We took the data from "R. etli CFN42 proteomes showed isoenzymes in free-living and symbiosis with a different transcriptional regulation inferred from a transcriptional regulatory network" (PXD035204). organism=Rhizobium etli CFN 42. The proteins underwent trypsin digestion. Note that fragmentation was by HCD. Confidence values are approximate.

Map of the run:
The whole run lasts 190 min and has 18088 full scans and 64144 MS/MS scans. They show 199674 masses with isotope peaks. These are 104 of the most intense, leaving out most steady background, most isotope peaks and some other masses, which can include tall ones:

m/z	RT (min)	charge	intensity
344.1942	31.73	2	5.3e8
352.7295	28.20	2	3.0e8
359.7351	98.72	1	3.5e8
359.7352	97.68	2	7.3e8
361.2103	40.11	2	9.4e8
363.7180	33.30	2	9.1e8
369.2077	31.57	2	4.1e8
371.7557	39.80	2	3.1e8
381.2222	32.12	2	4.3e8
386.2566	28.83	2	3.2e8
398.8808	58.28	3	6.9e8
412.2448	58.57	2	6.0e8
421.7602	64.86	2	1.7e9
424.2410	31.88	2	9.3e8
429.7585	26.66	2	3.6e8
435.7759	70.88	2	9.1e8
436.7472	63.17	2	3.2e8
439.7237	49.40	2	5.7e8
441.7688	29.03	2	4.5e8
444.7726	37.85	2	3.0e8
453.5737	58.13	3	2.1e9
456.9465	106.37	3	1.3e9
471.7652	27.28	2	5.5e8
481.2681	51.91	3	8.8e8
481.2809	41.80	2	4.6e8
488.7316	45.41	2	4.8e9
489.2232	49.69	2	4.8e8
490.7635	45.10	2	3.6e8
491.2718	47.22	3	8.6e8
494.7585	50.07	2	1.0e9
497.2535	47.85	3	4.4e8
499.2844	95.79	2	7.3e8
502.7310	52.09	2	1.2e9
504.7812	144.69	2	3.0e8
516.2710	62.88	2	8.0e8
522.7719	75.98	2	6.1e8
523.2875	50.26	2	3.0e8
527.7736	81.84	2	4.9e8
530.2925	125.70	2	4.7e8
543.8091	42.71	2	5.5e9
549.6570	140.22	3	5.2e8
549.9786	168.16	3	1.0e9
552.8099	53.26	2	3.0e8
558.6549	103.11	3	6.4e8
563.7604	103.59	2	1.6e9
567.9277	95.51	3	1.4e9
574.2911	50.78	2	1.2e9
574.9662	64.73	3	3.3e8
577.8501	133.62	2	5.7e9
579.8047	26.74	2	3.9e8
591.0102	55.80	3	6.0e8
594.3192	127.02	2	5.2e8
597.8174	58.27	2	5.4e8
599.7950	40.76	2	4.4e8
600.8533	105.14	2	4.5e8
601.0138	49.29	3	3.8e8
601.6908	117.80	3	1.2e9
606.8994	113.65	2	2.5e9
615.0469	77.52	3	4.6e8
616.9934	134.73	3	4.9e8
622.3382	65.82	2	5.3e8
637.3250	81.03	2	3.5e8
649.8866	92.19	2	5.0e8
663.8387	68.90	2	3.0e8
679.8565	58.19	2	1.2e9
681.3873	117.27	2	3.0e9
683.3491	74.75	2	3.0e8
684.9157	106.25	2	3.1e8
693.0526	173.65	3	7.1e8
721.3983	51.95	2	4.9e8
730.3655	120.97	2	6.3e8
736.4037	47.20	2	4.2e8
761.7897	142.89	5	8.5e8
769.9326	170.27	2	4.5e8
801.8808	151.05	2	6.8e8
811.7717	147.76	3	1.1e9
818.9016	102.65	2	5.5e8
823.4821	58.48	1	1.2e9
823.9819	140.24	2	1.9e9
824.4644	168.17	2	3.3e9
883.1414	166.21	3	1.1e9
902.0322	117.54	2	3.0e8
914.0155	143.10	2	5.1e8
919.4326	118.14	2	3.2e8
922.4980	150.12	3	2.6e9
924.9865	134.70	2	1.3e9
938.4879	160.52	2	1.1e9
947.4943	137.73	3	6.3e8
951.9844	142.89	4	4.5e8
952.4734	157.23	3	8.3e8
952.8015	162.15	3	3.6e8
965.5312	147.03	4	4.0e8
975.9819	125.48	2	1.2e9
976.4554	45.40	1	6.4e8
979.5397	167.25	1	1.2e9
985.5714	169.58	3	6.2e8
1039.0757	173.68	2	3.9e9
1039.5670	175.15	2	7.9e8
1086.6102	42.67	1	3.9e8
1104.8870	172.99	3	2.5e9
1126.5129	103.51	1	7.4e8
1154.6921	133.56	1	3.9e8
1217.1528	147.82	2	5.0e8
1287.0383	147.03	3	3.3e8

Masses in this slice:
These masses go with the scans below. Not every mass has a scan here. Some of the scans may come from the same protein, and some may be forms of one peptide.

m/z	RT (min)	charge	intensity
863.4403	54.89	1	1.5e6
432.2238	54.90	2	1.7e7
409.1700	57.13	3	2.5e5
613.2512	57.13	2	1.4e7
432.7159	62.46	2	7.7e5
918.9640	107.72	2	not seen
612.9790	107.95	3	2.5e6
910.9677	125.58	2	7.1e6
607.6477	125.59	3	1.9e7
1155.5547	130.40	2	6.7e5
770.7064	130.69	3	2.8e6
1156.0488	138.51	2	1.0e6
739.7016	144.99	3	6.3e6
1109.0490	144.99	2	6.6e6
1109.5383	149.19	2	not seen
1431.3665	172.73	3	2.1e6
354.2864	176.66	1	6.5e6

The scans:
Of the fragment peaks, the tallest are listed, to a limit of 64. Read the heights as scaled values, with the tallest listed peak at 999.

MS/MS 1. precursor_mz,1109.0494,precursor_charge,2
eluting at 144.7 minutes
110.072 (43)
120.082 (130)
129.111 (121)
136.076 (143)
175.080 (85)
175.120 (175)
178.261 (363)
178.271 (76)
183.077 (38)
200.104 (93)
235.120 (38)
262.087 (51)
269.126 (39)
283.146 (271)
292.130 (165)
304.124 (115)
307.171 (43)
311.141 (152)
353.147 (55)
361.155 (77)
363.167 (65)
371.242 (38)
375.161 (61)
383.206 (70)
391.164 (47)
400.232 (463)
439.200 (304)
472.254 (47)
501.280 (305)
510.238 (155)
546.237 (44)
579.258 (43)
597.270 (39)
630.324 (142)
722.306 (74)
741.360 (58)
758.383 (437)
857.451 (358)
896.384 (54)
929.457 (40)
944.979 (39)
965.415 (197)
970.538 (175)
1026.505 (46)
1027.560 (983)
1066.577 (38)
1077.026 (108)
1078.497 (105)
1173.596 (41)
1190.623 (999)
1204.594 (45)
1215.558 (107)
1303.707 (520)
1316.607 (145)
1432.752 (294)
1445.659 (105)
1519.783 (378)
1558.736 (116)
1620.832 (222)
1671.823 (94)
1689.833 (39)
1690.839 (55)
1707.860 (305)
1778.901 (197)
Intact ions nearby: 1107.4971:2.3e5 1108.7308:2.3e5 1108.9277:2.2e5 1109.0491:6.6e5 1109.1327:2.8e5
Interpretation: FYQASTSELYGLVQETPQR
Certainty: confident
From: GDP-mannose 4,6-dehydratase (noeL1, Q2KC60)
Labelled peaks: immonium F at 120.082 | immonium Y at 136.076 | y1 at 175.120 | QA internal at 200.104 | a2 at 283.146 | YQ internal at 292.130 | b2 at 311.141 | YQA internal at 363.167 | y3-NH3 at 383.206 | y3 at 400.232 | b3 at 439.200 | y4 at 501.280 | b4 at 510.238 | b5-H2O at 579.258 | b5 at 597.270 | y5 at 630.324 | y6-NH3 at 741.360 | y6 at 758.383 | y7 at 857.451 | b8-H2O at 896.384 | y17-H2O(2+) at 944.979 | y8 at 970.538 | y18-H2O(2+) at 1026.505 | y9 at 1027.560 | y10-NH3 at 1173.596 | y10 at 1190.623 | y11 at 1303.707 | y12 at 1432.752 | y13 at 1519.783 | y14 at 1620.832 | y15-NH3 at 1690.839 | y15 at 1707.860 | y16 at 1778.901

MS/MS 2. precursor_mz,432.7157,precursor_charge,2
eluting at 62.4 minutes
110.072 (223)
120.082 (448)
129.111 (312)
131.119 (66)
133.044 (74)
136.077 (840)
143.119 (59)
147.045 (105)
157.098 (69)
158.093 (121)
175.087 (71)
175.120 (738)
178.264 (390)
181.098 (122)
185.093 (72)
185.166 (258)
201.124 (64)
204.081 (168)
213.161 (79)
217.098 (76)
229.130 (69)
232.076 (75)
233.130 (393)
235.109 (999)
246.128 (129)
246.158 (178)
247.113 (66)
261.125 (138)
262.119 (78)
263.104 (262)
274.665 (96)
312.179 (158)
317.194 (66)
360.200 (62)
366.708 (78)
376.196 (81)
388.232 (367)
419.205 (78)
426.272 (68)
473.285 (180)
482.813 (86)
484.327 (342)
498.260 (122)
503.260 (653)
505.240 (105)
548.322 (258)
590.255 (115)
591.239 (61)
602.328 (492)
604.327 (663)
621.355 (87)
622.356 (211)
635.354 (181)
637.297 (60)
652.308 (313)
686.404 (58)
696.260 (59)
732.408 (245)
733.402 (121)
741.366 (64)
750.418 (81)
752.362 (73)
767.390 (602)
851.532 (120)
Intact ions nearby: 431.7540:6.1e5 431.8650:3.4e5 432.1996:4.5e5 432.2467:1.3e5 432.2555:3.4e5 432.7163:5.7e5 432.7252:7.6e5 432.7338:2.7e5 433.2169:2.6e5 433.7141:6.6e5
Interpretation: DFVN[Deamidated]AAAR
Certainty: confident
From: GDP-mannose 4,6-dehydratase (noeL1, Q2KC60)
Labelled peaks: immonium F at 120.082 | y1-NH3 at 158.093 | y1 at 175.120 | y2-NH3 at 229.130 | a2 at 235.109 | y2 at 246.158 | b2 at 263.104 | y3 at 317.194 | y4 at 388.232 | y5 at 503.260 | y6 at 602.328

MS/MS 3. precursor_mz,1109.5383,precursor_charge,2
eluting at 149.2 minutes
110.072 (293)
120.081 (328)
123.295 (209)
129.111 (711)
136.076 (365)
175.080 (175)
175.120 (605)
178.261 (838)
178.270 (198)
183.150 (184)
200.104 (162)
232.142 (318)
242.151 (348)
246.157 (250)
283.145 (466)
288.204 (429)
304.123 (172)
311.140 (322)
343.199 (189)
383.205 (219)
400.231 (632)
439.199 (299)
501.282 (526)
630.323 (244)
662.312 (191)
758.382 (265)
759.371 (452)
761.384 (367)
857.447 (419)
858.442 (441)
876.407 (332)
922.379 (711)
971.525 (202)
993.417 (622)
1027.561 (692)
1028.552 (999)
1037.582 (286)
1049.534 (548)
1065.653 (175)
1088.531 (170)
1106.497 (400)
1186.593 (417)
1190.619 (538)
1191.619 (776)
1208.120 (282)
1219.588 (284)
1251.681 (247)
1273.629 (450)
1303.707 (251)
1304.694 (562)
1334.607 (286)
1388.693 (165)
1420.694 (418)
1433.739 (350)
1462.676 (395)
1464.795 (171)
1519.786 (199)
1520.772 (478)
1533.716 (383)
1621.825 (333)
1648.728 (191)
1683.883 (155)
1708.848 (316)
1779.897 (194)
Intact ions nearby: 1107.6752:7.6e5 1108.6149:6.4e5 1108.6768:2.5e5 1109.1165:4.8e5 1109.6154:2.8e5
Relative to scan 1, this peptide measures about 0.98 Da heavier. The peaks in common include scan 1's b2, b3, y1, y3, y4 and y5. Moved by the same mass: scan 1's y6 to 759.371, y7 to 858.442, y8 to 971.525, y9 to 1028.552, y10 to 1191.619.
Interpretation: FYQASTSELYGLVQ[Deamidated]ETPQR
Certainty: confident
From: GDP-mannose 4,6-dehydratase (noeL1, Q2KC60)
Labelled peaks: immonium F at 120.081 | immonium Y at 136.076 | y1 at 175.120 | a2 at 283.145 | b2 at 311.140 | y3-NH3 at 383.205 | y3 at 400.231 | b3 at 439.199 | y4 at 501.282 | y5 at 630.323 | y6 at 759.371 | y7 at 858.442 | y8 at 971.525 | y9 at 1028.552 | y10 at 1191.619 | y11 at 1304.694 | y12 at 1433.739 | y13 at 1520.772 | y14 at 1621.825 | y15 at 1708.848 | y16 at 1779.897

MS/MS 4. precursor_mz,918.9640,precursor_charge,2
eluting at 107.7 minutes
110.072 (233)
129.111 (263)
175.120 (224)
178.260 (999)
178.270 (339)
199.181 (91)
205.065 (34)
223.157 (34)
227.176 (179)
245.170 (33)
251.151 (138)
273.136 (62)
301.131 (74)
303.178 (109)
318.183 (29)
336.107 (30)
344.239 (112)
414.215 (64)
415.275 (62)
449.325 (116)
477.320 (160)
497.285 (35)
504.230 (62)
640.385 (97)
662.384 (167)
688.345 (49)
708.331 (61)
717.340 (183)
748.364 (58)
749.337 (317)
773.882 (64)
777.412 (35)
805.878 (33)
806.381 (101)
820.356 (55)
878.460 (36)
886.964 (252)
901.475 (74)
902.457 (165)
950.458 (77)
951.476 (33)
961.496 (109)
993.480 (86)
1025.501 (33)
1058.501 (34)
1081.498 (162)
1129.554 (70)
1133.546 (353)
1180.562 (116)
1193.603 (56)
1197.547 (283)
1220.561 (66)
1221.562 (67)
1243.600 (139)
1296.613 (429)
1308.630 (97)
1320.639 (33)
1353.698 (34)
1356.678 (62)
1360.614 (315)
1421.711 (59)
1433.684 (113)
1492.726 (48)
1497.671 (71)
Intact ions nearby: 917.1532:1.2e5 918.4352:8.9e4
Interpretation: LILHYGDM[Oxidation]TDSSSLIR
Certainty: confident
From: GDP-mannose 4,6-dehydratase (noeL1, Q2KC60)
Labelled peaks: immonium H at 110.072 | y1 at 175.120 | a2 at 199.181 | b2 at 227.176 | LHY internal at 414.215 | a4 at 449.325 | b4 at 477.320 | b5 at 640.385 | y6 at 662.384 | y13-CH4SO(2+) at 717.340 | y13(2+) at 749.337 | y14-CH4SO(2+) at 773.882 | y7 at 777.412 | y14(2+) at 805.878 | y8 at 878.460 | precursor-CH4SO(2+) at 886.964 | y9-CH4SO at 961.496 | y9 at 1025.501 | y11-CH4SO at 1133.546 | y11 at 1197.547 | y12-CH4SO at 1296.613 | y12 at 1360.614 | y13 at 1497.671

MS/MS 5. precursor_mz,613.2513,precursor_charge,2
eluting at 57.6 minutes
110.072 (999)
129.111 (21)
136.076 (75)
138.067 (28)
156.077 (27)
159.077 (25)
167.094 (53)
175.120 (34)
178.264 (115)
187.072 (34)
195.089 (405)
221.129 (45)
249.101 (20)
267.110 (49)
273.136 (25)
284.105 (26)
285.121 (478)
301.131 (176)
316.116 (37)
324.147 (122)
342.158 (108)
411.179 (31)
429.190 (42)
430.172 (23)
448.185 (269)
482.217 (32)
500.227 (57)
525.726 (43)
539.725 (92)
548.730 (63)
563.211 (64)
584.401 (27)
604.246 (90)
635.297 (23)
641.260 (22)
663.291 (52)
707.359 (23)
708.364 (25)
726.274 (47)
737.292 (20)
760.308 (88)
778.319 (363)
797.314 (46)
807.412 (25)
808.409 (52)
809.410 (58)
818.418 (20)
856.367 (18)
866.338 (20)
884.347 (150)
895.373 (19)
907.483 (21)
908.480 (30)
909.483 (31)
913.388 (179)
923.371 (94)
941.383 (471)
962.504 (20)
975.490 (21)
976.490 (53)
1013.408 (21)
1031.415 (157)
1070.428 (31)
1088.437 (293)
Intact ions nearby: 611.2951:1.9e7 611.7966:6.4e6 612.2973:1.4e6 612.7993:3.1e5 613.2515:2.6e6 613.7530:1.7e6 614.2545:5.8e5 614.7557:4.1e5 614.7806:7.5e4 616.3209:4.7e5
Interpretation: HGFSAYDYHE
Certainty: confident
From: GDP-mannose 4,6-dehydratase (noeL1, Q2KC60)
Labelled peaks: immonium H at 110.072 | immonium Y at 136.076 | SA internal at 159.077 | a2 at 167.094 | b2 at 195.089 | y2-H2O at 267.110 | YH-CO internal at 273.136 | y2 at 285.121 | YH internal at 301.131 | b3-H2O at 324.147 | b3 at 342.158 | b4-H2O at 411.179 | b4 at 429.190 | y3-H2O at 430.172 | y3 at 448.185 | b5-H2O at 482.217 | b5 at 500.227 | b9(2+) at 539.725 | y4 at 563.211 | precursor-H2O(2+) at 604.246 | a6 at 635.297 | b6 at 663.291 | y5 at 726.274 | b7-H2O at 760.308 | b7 at 778.319 | y6 at 797.314 | y7-H2O at 866.338 | y7 at 884.347 | a8 at 913.388 | b8-H2O at 923.371 | b8 at 941.383 | y8-H2O at 1013.408 | y8 at 1031.415 | y9-H2O at 1070.428 | y9 at 1088.437

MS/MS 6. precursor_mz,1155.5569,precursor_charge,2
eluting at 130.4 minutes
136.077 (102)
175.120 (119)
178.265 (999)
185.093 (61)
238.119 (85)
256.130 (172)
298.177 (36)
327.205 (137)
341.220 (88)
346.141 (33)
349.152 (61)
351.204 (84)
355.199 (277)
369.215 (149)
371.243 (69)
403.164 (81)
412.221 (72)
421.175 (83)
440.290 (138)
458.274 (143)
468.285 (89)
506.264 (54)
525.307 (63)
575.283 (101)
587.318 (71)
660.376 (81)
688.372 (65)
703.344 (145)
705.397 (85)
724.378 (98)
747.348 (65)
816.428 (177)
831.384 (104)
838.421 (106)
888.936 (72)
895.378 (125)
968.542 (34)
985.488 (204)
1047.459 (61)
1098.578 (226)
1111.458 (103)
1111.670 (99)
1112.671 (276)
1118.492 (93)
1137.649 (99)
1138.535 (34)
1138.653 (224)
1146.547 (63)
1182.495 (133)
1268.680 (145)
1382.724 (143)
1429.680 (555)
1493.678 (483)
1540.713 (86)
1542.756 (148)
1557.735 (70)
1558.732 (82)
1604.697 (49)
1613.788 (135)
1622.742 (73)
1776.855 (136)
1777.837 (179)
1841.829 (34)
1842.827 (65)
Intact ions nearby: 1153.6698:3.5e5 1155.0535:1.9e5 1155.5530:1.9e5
Interpretation: EAYGIYAC[Carbamidomethyl]NGILFNHESPVR
Certainty: confident
From: GDP-mannose 4,6-dehydratase (noeL1, Q2KC60)
Labelled peaks: immonium Y at 136.077 | y1 at 175.120 | b3-H2O at 346.141 | y3 at 371.243 | b4-H2O at 403.164 | b4 at 421.175 | y4 at 458.274 | y5 at 587.318 | y6 at 724.378 | y7 at 838.421 | y15(2+) at 888.936 | y8 at 985.488 | y9 at 1098.578 | precursor-H2O(2+) at 1146.547 | y11 at 1268.680 | y12 at 1382.724 | y13 at 1542.756 | y14 at 1613.788 | y15 at 1776.855
Another precursor seems to contribute: IPSAVGYQPTLATDM[Oxidation]GQMQER [z=2] - b3 at 298.177 | b4 at 369.215 | b5 at 468.285 | b6 at 525.307 | b7 at 688.372 | b8 at 816.428 | y7 at 895.378 | y9 at 1111.458 | y10 at 1182.495 | y13 at 1493.678 | y16 at 1841.829

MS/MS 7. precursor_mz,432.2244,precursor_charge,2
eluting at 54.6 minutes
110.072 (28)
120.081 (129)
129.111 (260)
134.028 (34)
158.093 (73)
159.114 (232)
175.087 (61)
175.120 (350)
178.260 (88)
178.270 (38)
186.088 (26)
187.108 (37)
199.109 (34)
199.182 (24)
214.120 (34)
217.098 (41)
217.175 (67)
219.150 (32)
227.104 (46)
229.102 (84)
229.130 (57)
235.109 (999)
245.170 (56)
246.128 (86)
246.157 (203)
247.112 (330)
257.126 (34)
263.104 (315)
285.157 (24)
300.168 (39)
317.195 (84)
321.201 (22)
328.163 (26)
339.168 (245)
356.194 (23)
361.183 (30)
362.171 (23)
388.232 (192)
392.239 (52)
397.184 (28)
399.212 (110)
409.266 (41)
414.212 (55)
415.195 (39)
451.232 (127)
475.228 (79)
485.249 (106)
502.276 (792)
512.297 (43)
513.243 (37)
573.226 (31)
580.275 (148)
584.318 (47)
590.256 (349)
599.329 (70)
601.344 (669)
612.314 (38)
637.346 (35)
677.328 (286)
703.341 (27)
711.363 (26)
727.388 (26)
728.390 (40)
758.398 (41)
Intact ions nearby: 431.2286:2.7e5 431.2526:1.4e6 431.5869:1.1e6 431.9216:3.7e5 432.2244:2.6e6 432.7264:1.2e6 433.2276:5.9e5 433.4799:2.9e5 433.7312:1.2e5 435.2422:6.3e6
Compared with scan 2, the neutral mass is about 0.98 Da lighter. Recurring here: scan 2's b2, y1, y2, y3 and y4. Moved by the same mass: that scan's y5 to 502.276, y6 to 601.344.
Interpretation: DFVNAAAR
Certainty: confident
From: GDP-mannose 4,6-dehydratase (noeL1, Q2KC60)
Labelled peaks: immonium F at 120.081 | y1-NH3 at 158.093 | y1 at 175.120 | NA internal at 186.088 | VN internal at 214.120 | y2-NH3 at 229.130 | a2 at 235.109 | y2 at 246.157 | NAA internal at 257.126 | b2 at 263.104 | VNA internal at 285.157 | y3-NH3 at 300.168 | y3 at 317.195 | NAAA internal at 328.163 | VNAA internal at 356.194 | b3 at 362.171 | y4 at 388.232 | y5-NH3 at 485.249 | y5 at 502.276 | y6-NH3 at 584.318 | y6 at 601.344

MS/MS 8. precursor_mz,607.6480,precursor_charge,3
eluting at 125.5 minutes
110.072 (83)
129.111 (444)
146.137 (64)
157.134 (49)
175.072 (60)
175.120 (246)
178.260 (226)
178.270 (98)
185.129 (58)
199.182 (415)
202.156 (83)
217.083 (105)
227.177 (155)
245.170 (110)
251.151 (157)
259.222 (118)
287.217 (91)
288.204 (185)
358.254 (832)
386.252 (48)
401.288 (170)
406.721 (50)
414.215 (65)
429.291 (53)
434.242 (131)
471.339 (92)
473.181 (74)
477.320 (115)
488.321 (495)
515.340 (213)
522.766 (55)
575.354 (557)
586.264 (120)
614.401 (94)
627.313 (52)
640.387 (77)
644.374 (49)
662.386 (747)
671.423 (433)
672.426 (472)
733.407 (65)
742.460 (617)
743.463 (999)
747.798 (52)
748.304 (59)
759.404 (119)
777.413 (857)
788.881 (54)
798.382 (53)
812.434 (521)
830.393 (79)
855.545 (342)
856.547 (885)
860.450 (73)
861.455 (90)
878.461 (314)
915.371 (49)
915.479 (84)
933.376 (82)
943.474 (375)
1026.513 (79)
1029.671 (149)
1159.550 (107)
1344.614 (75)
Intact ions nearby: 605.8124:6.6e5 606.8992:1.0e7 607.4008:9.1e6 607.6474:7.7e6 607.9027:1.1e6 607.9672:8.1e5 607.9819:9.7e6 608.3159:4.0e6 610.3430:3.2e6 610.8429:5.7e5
Compared with scan 4, the neutral mass is about 15.99 Da lighter. Recurring here: that scan's b2, b4, b5, y1, y6, y7 and y8. Shifted by that mass: that scan's y12 to 1344.614.
Interpretation: LILHYGDMTDSSSLIR
Certainty: confident
From: GDP-mannose 4,6-dehydratase (noeL1, Q2KC60)
Labelled peaks: immonium H at 110.072 | SS internal at 175.072 | y1 at 175.120 | a2 at 199.182 | TD internal at 217.083 | b2 at 227.177 | LH internal at 251.151 | y2 at 288.204 | y3 at 401.288 | b7(2+) at 406.721 | LHY internal at 414.215 | HYGD internal at 473.181 | b4 at 477.320 | y4 at 488.321 | b9(2+) at 522.766 | y5 at 575.354 | b5 at 640.387 | y6-H2O at 644.374 | y6 at 662.386 | y7-H2O at 759.404 | y7 at 777.413 | y14-H2O(2+) at 788.881 | b7 at 812.434 | y8-H2O at 860.450 | y8 at 878.461 | a8 at 915.479 | b8 at 943.474 | b9-H2O at 1026.513 | b10 at 1159.550 | y12 at 1344.614

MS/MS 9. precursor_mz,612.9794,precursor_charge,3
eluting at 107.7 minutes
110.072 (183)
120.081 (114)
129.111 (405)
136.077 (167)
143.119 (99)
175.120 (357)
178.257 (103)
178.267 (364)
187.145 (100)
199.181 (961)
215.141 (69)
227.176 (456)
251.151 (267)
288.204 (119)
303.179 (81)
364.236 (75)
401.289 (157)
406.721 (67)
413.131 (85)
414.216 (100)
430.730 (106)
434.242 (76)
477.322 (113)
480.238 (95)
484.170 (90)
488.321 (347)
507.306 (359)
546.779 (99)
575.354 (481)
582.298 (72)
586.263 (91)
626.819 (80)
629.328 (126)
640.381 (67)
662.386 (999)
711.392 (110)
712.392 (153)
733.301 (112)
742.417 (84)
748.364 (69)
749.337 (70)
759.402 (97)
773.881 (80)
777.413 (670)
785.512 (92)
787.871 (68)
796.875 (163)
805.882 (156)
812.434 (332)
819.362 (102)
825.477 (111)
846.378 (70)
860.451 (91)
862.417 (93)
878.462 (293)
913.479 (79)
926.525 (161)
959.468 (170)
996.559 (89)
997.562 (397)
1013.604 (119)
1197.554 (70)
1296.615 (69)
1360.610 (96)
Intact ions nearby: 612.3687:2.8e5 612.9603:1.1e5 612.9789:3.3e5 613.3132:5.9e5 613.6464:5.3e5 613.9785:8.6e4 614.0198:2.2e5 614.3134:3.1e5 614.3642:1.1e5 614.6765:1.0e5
Same neutral mass as scan 4, in a different charge state and at about the same time. Recurring here: that scan's y1, y6, y7, y8, y11, y12, y13(2+) and y14(2+).
Interpretation: LILHYGDM[Oxidation]TDSSSLIR
Certainty: confident
From: GDP-mannose 4,6-dehydratase (noeL1, Q2KC60)
Labelled peaks: immonium H at 110.072 | immonium Y at 136.077 | y1 at 175.120 | a2 at 199.181 | b2 at 227.176 | LH internal at 251.151 | y2 at 288.204 | ILH internal at 364.236 | y3 at 401.289 | b7(2+) at 406.721 | LHY internal at 414.216 | y8-H2O(2+) at 430.730 | b4 at 477.322 | b8(2+) at 480.238 | y4 at 488.321 | y5 at 575.354 | b5 at 640.381 | y6 at 662.386 | y13(2+) at 749.337 | y7-H2O at 759.402 | y14-CH4SO(2+) at 773.881 | y7 at 777.413 | y14-H2O(2+) at 796.875 | y14(2+) at 805.882 | b7 at 812.434 | y8-H2O at 860.451 | y15(2+) at 862.417 | y8 at 878.462 | b8 at 959.468 | y11 at 1197.554 | y12-CH4SO at 1296.615 | y12 at 1360.610

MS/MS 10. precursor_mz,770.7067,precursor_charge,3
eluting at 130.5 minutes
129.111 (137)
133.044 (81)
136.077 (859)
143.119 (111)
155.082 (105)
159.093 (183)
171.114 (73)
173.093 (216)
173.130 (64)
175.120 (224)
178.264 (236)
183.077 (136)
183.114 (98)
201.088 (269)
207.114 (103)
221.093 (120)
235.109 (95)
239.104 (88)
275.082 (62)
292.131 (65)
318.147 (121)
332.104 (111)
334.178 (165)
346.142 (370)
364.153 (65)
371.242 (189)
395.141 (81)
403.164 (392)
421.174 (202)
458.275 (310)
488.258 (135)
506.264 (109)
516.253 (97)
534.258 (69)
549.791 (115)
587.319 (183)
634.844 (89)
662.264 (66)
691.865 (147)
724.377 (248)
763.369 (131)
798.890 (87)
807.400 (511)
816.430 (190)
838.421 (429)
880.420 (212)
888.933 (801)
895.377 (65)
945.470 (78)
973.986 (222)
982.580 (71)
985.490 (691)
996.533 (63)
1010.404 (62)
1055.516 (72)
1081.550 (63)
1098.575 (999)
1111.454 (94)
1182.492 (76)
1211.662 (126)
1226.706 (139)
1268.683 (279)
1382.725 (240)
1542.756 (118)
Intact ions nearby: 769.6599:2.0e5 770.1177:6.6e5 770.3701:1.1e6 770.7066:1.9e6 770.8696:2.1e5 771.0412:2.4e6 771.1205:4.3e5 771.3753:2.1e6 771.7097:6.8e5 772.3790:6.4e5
Same neutral mass as scan 6, at another charge and at about the same time. Recurring here: that scan's y6, y7, y8, y9, y11, y12, y13 and y15(2+).
Interpretation: EAYGIYAC[Carbamidomethyl]NGILFNHESPVR
Certainty: confident
From: GDP-mannose 4,6-dehydratase (noeL1, Q2KC60)
Labelled peaks: immonium C(cam) at 133.044 | immonium Y at 136.077 | GI-CO internal at 143.119 | GI internal at 171.114 | a2 at 173.093 | y1 at 175.120 | b2-H2O at 183.077 | b2 at 201.088 | AY-CO internal at 207.114 | YG internal at 221.093 | AY internal at 235.109 | C[Carbamidomethyl]N internal at 275.082 | AYG internal at 292.131 | C[Carbamidomethyl]NG internal at 332.104 | YGI internal at 334.178 | b3-H2O at 346.142 | b3 at 364.153 | y3 at 371.242 | YAC[Carbamidomethyl] internal at 395.141 | b4-H2O at 403.164 | b4 at 421.174 | y4 at 458.275 | a5 at 506.264 | b5-H2O at 516.253 | b5 at 534.258 | y9(2+) at 549.791 | y5 at 587.319 | y11(2+) at 634.844 | y12(2+) at 691.865 | y6 at 724.377 | y13-NH3(2+) at 763.369 | y14-NH3(2+) at 798.890 | y14(2+) at 807.400 | y7 at 838.421 | y15-NH3(2+) at 880.420 | y15(2+) at 888.933 | y16(2+) at 945.470 | y17(2+) at 973.986 | y8 at 985.490 | y18(2+) at 1055.516 | y9-NH3 at 1081.550 | y9 at 1098.575 | y10 at 1211.662 | y11 at 1268.683 | y12 at 1382.725 | y13 at 1542.756
Another precursor seems to contribute: IPSAVGYQPTLATDMGQM[Oxidation]QER [z=3] - b8 at 816.430 | y7 at 895.377 | y8 at 1010.404 | y9 at 1111.454 | y10 at 1182.492

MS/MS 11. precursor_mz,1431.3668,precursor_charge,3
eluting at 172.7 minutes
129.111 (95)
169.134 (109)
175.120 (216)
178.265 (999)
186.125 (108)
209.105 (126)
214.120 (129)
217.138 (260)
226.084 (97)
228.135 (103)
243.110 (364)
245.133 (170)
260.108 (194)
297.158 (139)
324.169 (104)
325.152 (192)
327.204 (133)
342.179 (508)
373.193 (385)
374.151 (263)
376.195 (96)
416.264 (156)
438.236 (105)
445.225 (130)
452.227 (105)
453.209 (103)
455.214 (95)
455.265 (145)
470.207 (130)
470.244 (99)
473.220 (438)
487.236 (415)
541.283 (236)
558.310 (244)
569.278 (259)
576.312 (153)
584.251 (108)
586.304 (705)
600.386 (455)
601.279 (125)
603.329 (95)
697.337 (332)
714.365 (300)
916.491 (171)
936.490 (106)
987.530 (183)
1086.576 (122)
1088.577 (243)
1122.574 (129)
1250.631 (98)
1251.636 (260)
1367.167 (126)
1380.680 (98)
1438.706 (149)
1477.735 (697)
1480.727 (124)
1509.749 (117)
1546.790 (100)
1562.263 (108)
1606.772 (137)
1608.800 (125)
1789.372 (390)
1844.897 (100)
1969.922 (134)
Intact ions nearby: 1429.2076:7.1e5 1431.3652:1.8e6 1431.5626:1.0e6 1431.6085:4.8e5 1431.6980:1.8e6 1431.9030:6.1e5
Interpretation: IMQNVQPDEIYNLAAQSHVAVSFEEPEYTANSDALGALR with an M+1 precursor
Certainty: confident
From: GDP-mannose 4,6-dehydratase (noeL1, Q2KC60)
Labelled peaks: y1 at 175.120 | NV-CO internal at 186.125 | NV internal at 214.120 | a2 at 217.138 | VQ internal at 228.135 | QN internal at 243.110 | b2 at 245.133 | MQ internal at 260.108 | SHV internal at 324.169 | QNV internal at 342.179 | b3 at 373.193 | MQN internal at 374.151 | y4 at 416.264 | QSHV internal at 452.227 | PDEI internal at 455.214 | b4-NH3 at 470.207 | MQNV internal at 473.220 | b4 at 487.236 | a5 at 558.310 | b5-NH3 at 569.278 | b5 at 586.304 | y6 at 600.386 | b6-NH3 at 697.337 | b6 at 714.365 | y9 at 916.491 | y10 at 987.530 | y11 at 1088.577 | y12 at 1251.636 | y26(2+) at 1367.167 | y13 at 1380.680 | y14 at 1477.735 | y28(2+) at 1480.727 | y29(2+) at 1562.263 | y15 at 1606.772 | y33(2+) at 1789.372 | y34-NH3(2+) at 1844.897 | y18 at 1969.922

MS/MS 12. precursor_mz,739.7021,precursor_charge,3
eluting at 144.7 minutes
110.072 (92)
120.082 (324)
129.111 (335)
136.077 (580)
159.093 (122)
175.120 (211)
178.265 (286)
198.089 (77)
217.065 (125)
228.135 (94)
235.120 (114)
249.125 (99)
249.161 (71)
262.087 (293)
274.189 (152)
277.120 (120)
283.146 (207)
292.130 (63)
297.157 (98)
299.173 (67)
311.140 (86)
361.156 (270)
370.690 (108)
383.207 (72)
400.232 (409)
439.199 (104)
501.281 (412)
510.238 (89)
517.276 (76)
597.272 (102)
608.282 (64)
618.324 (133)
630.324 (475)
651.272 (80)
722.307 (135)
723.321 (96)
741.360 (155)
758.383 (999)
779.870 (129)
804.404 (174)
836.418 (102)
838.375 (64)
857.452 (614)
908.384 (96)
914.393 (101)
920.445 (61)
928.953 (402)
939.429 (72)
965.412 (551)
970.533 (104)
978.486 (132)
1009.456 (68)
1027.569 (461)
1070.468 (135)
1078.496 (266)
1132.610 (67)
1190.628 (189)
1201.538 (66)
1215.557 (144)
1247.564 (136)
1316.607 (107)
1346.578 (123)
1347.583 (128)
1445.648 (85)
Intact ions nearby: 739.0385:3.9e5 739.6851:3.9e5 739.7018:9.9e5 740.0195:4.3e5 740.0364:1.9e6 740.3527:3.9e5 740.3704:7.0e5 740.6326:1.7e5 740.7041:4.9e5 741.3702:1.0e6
Same neutral mass as scan 1, in a different charge state and at about the same time. Shared peaks include that scan's y1, y3, y4, y5, y6, y7, y8 and y10.
Interpretation: FYQASTSELYGLVQETPQR
Certainty: confident
From: GDP-mannose 4,6-dehydratase (noeL1, Q2KC60)
Labelled peaks: immonium F at 120.082 | immonium Y at 136.077 | y1 at 175.120 | VQ internal at 228.135 | a2 at 283.146 | YQ internal at 292.130 | b2 at 311.140 | y6-H2O(2+) at 370.690 | y3-NH3 at 383.207 | y3 at 400.232 | b3 at 439.199 | y4 at 501.281 | b4 at 510.238 | b5 at 597.272 | y5 at 630.324 | y6-NH3 at 741.360 | y6 at 758.383 | y7 at 857.452 | b8 at 914.393 | y8 at 970.533 | y10 at 1190.628 | b11 at 1247.564
Another precursor seems to contribute: M[Oxidation]NVGQILETHLGWAC[Carbamidomethyl]AGMGR [z=3] - b2 at 262.087 | b3 at 361.156 | y6 at 651.272 | y7 at 722.307 | y9 at 965.412 | y10 at 1078.496 | y11 at 1215.557 | y12 at 1316.607 | y13 at 1445.648

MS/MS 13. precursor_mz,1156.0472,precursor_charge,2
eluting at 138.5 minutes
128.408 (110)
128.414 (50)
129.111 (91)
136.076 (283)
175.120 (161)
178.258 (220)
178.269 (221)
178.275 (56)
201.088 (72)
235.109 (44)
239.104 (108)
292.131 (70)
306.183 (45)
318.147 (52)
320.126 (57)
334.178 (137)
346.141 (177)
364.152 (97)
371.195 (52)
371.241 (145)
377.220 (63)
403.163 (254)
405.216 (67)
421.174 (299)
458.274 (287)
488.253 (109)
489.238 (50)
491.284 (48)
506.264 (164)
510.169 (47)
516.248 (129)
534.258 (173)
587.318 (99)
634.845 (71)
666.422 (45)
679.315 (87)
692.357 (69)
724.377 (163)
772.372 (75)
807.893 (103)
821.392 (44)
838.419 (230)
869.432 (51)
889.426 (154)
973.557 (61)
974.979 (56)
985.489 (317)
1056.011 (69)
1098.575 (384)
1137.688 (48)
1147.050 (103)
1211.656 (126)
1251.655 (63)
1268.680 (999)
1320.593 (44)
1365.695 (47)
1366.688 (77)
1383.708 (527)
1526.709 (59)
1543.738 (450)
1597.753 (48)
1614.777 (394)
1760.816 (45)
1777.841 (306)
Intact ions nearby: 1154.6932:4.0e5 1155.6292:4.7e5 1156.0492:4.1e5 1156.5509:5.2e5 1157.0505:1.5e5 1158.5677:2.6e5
Relative to scan 6, this peptide measures about 0.98 Da heavier. The peaks in common include that scan's y3, y4, y5, y6, y7, y8, y9 and y11. Moved by the same mass, divided by the ion's charge: that scan's y12 to 1383.708, y13 to 1543.738, y14 to 1614.777, y15 to 1777.841, y15(2+) to 889.426.
Interpretation: EAYGIYAC[Carbamidomethyl]N[Deamidated]GILFNHESPVR
Certainty: confident
From: GDP-mannose 4,6-dehydratase (noeL1, Q2KC60)
Labelled peaks: immonium Y at 136.076 | y1 at 175.120 | b2 at 201.088 | AY internal at 235.109 | AYG internal at 292.131 | YGI internal at 334.178 | b3-H2O at 346.141 | b3 at 364.152 | y3 at 371.241 | b4-H2O at 403.163 | AYGI internal at 405.216 | b4 at 421.174 | y4 at 458.274 | a5 at 506.264 | YAC[Carbamidomethyl]N[Deamidated] internal at 510.169 | b5-H2O at 516.248 | b5 at 534.258 | y5 at 587.318 | y11(2+) at 634.845 | b6-H2O at 679.315 | y12(2+) at 692.357 | y6 at 724.377 | y13(2+) at 772.372 | y14(2+) at 807.893 | y7-NH3 at 821.392 | y7 at 838.419 | y15(2+) at 889.426 | y8 at 985.489 | y18(2+) at 1056.011 | y9 at 1098.575 | precursor-H2O(2+) at 1147.050 | y10 at 1211.656 | y11-NH3 at 1251.655 | y11 at 1268.680 | y12-H2O at 1365.695 | y12-NH3 at 1366.688 | y12 at 1383.708 | y13-NH3 at 1526.709 | y13 at 1543.738 | y14-NH3 at 1597.753 | y14 at 1614.777 | y15-NH3 at 1760.816 | y15 at 1777.841

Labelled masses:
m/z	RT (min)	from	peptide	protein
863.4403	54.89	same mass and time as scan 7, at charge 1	DFVNAAAR	noeL1
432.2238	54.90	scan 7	DFVNAAAR	noeL1
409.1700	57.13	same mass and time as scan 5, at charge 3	HGFSAYDYHE	noeL1
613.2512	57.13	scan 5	HGFSAYDYHE	noeL1
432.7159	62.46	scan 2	DFVN[Deamidated]AAAR	noeL1
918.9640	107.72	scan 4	LILHYGDM[Oxidation]TDSSSLIR	noeL1
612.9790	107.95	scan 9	LILHYGDM[Oxidation]TDSSSLIR	noeL1
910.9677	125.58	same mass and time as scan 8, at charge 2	LILHYGDMTDSSSLIR	noeL1
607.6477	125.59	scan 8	LILHYGDMTDSSSLIR	noeL1
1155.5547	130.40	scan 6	EAYGIYAC[Carbamidomethyl]NGILFNHESPVR	noeL1
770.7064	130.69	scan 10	EAYGIYAC[Carbamidomethyl]NGILFNHESPVR	noeL1
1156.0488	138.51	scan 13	EAYGIYAC[Carbamidomethyl]N[Deamidated]GILFNHESPVR	noeL1
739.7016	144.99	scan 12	FYQASTSELYGLVQETPQR	noeL1
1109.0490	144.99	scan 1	FYQASTSELYGLVQETPQR	noeL1
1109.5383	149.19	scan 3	FYQASTSELYGLVQ[Deamidated]ETPQR	noeL1
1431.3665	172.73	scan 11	IMQNVQPDEIYNLAAQSHVAVSFEEPEYTANSDALGALR with an M+1 precursor	noeL1
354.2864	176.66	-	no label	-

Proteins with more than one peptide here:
- Scans 1, 2, 3, 4, 5, 6, 7, 8, 9, 10, 11, 12 and 13: 6 peptides of GDP-mannose 4,6-dehydratase (noeL1, Q2KC60). These scans cover residues 57-111, 127-145, 172-191, 260-267 and 351-360 of its 360 residues.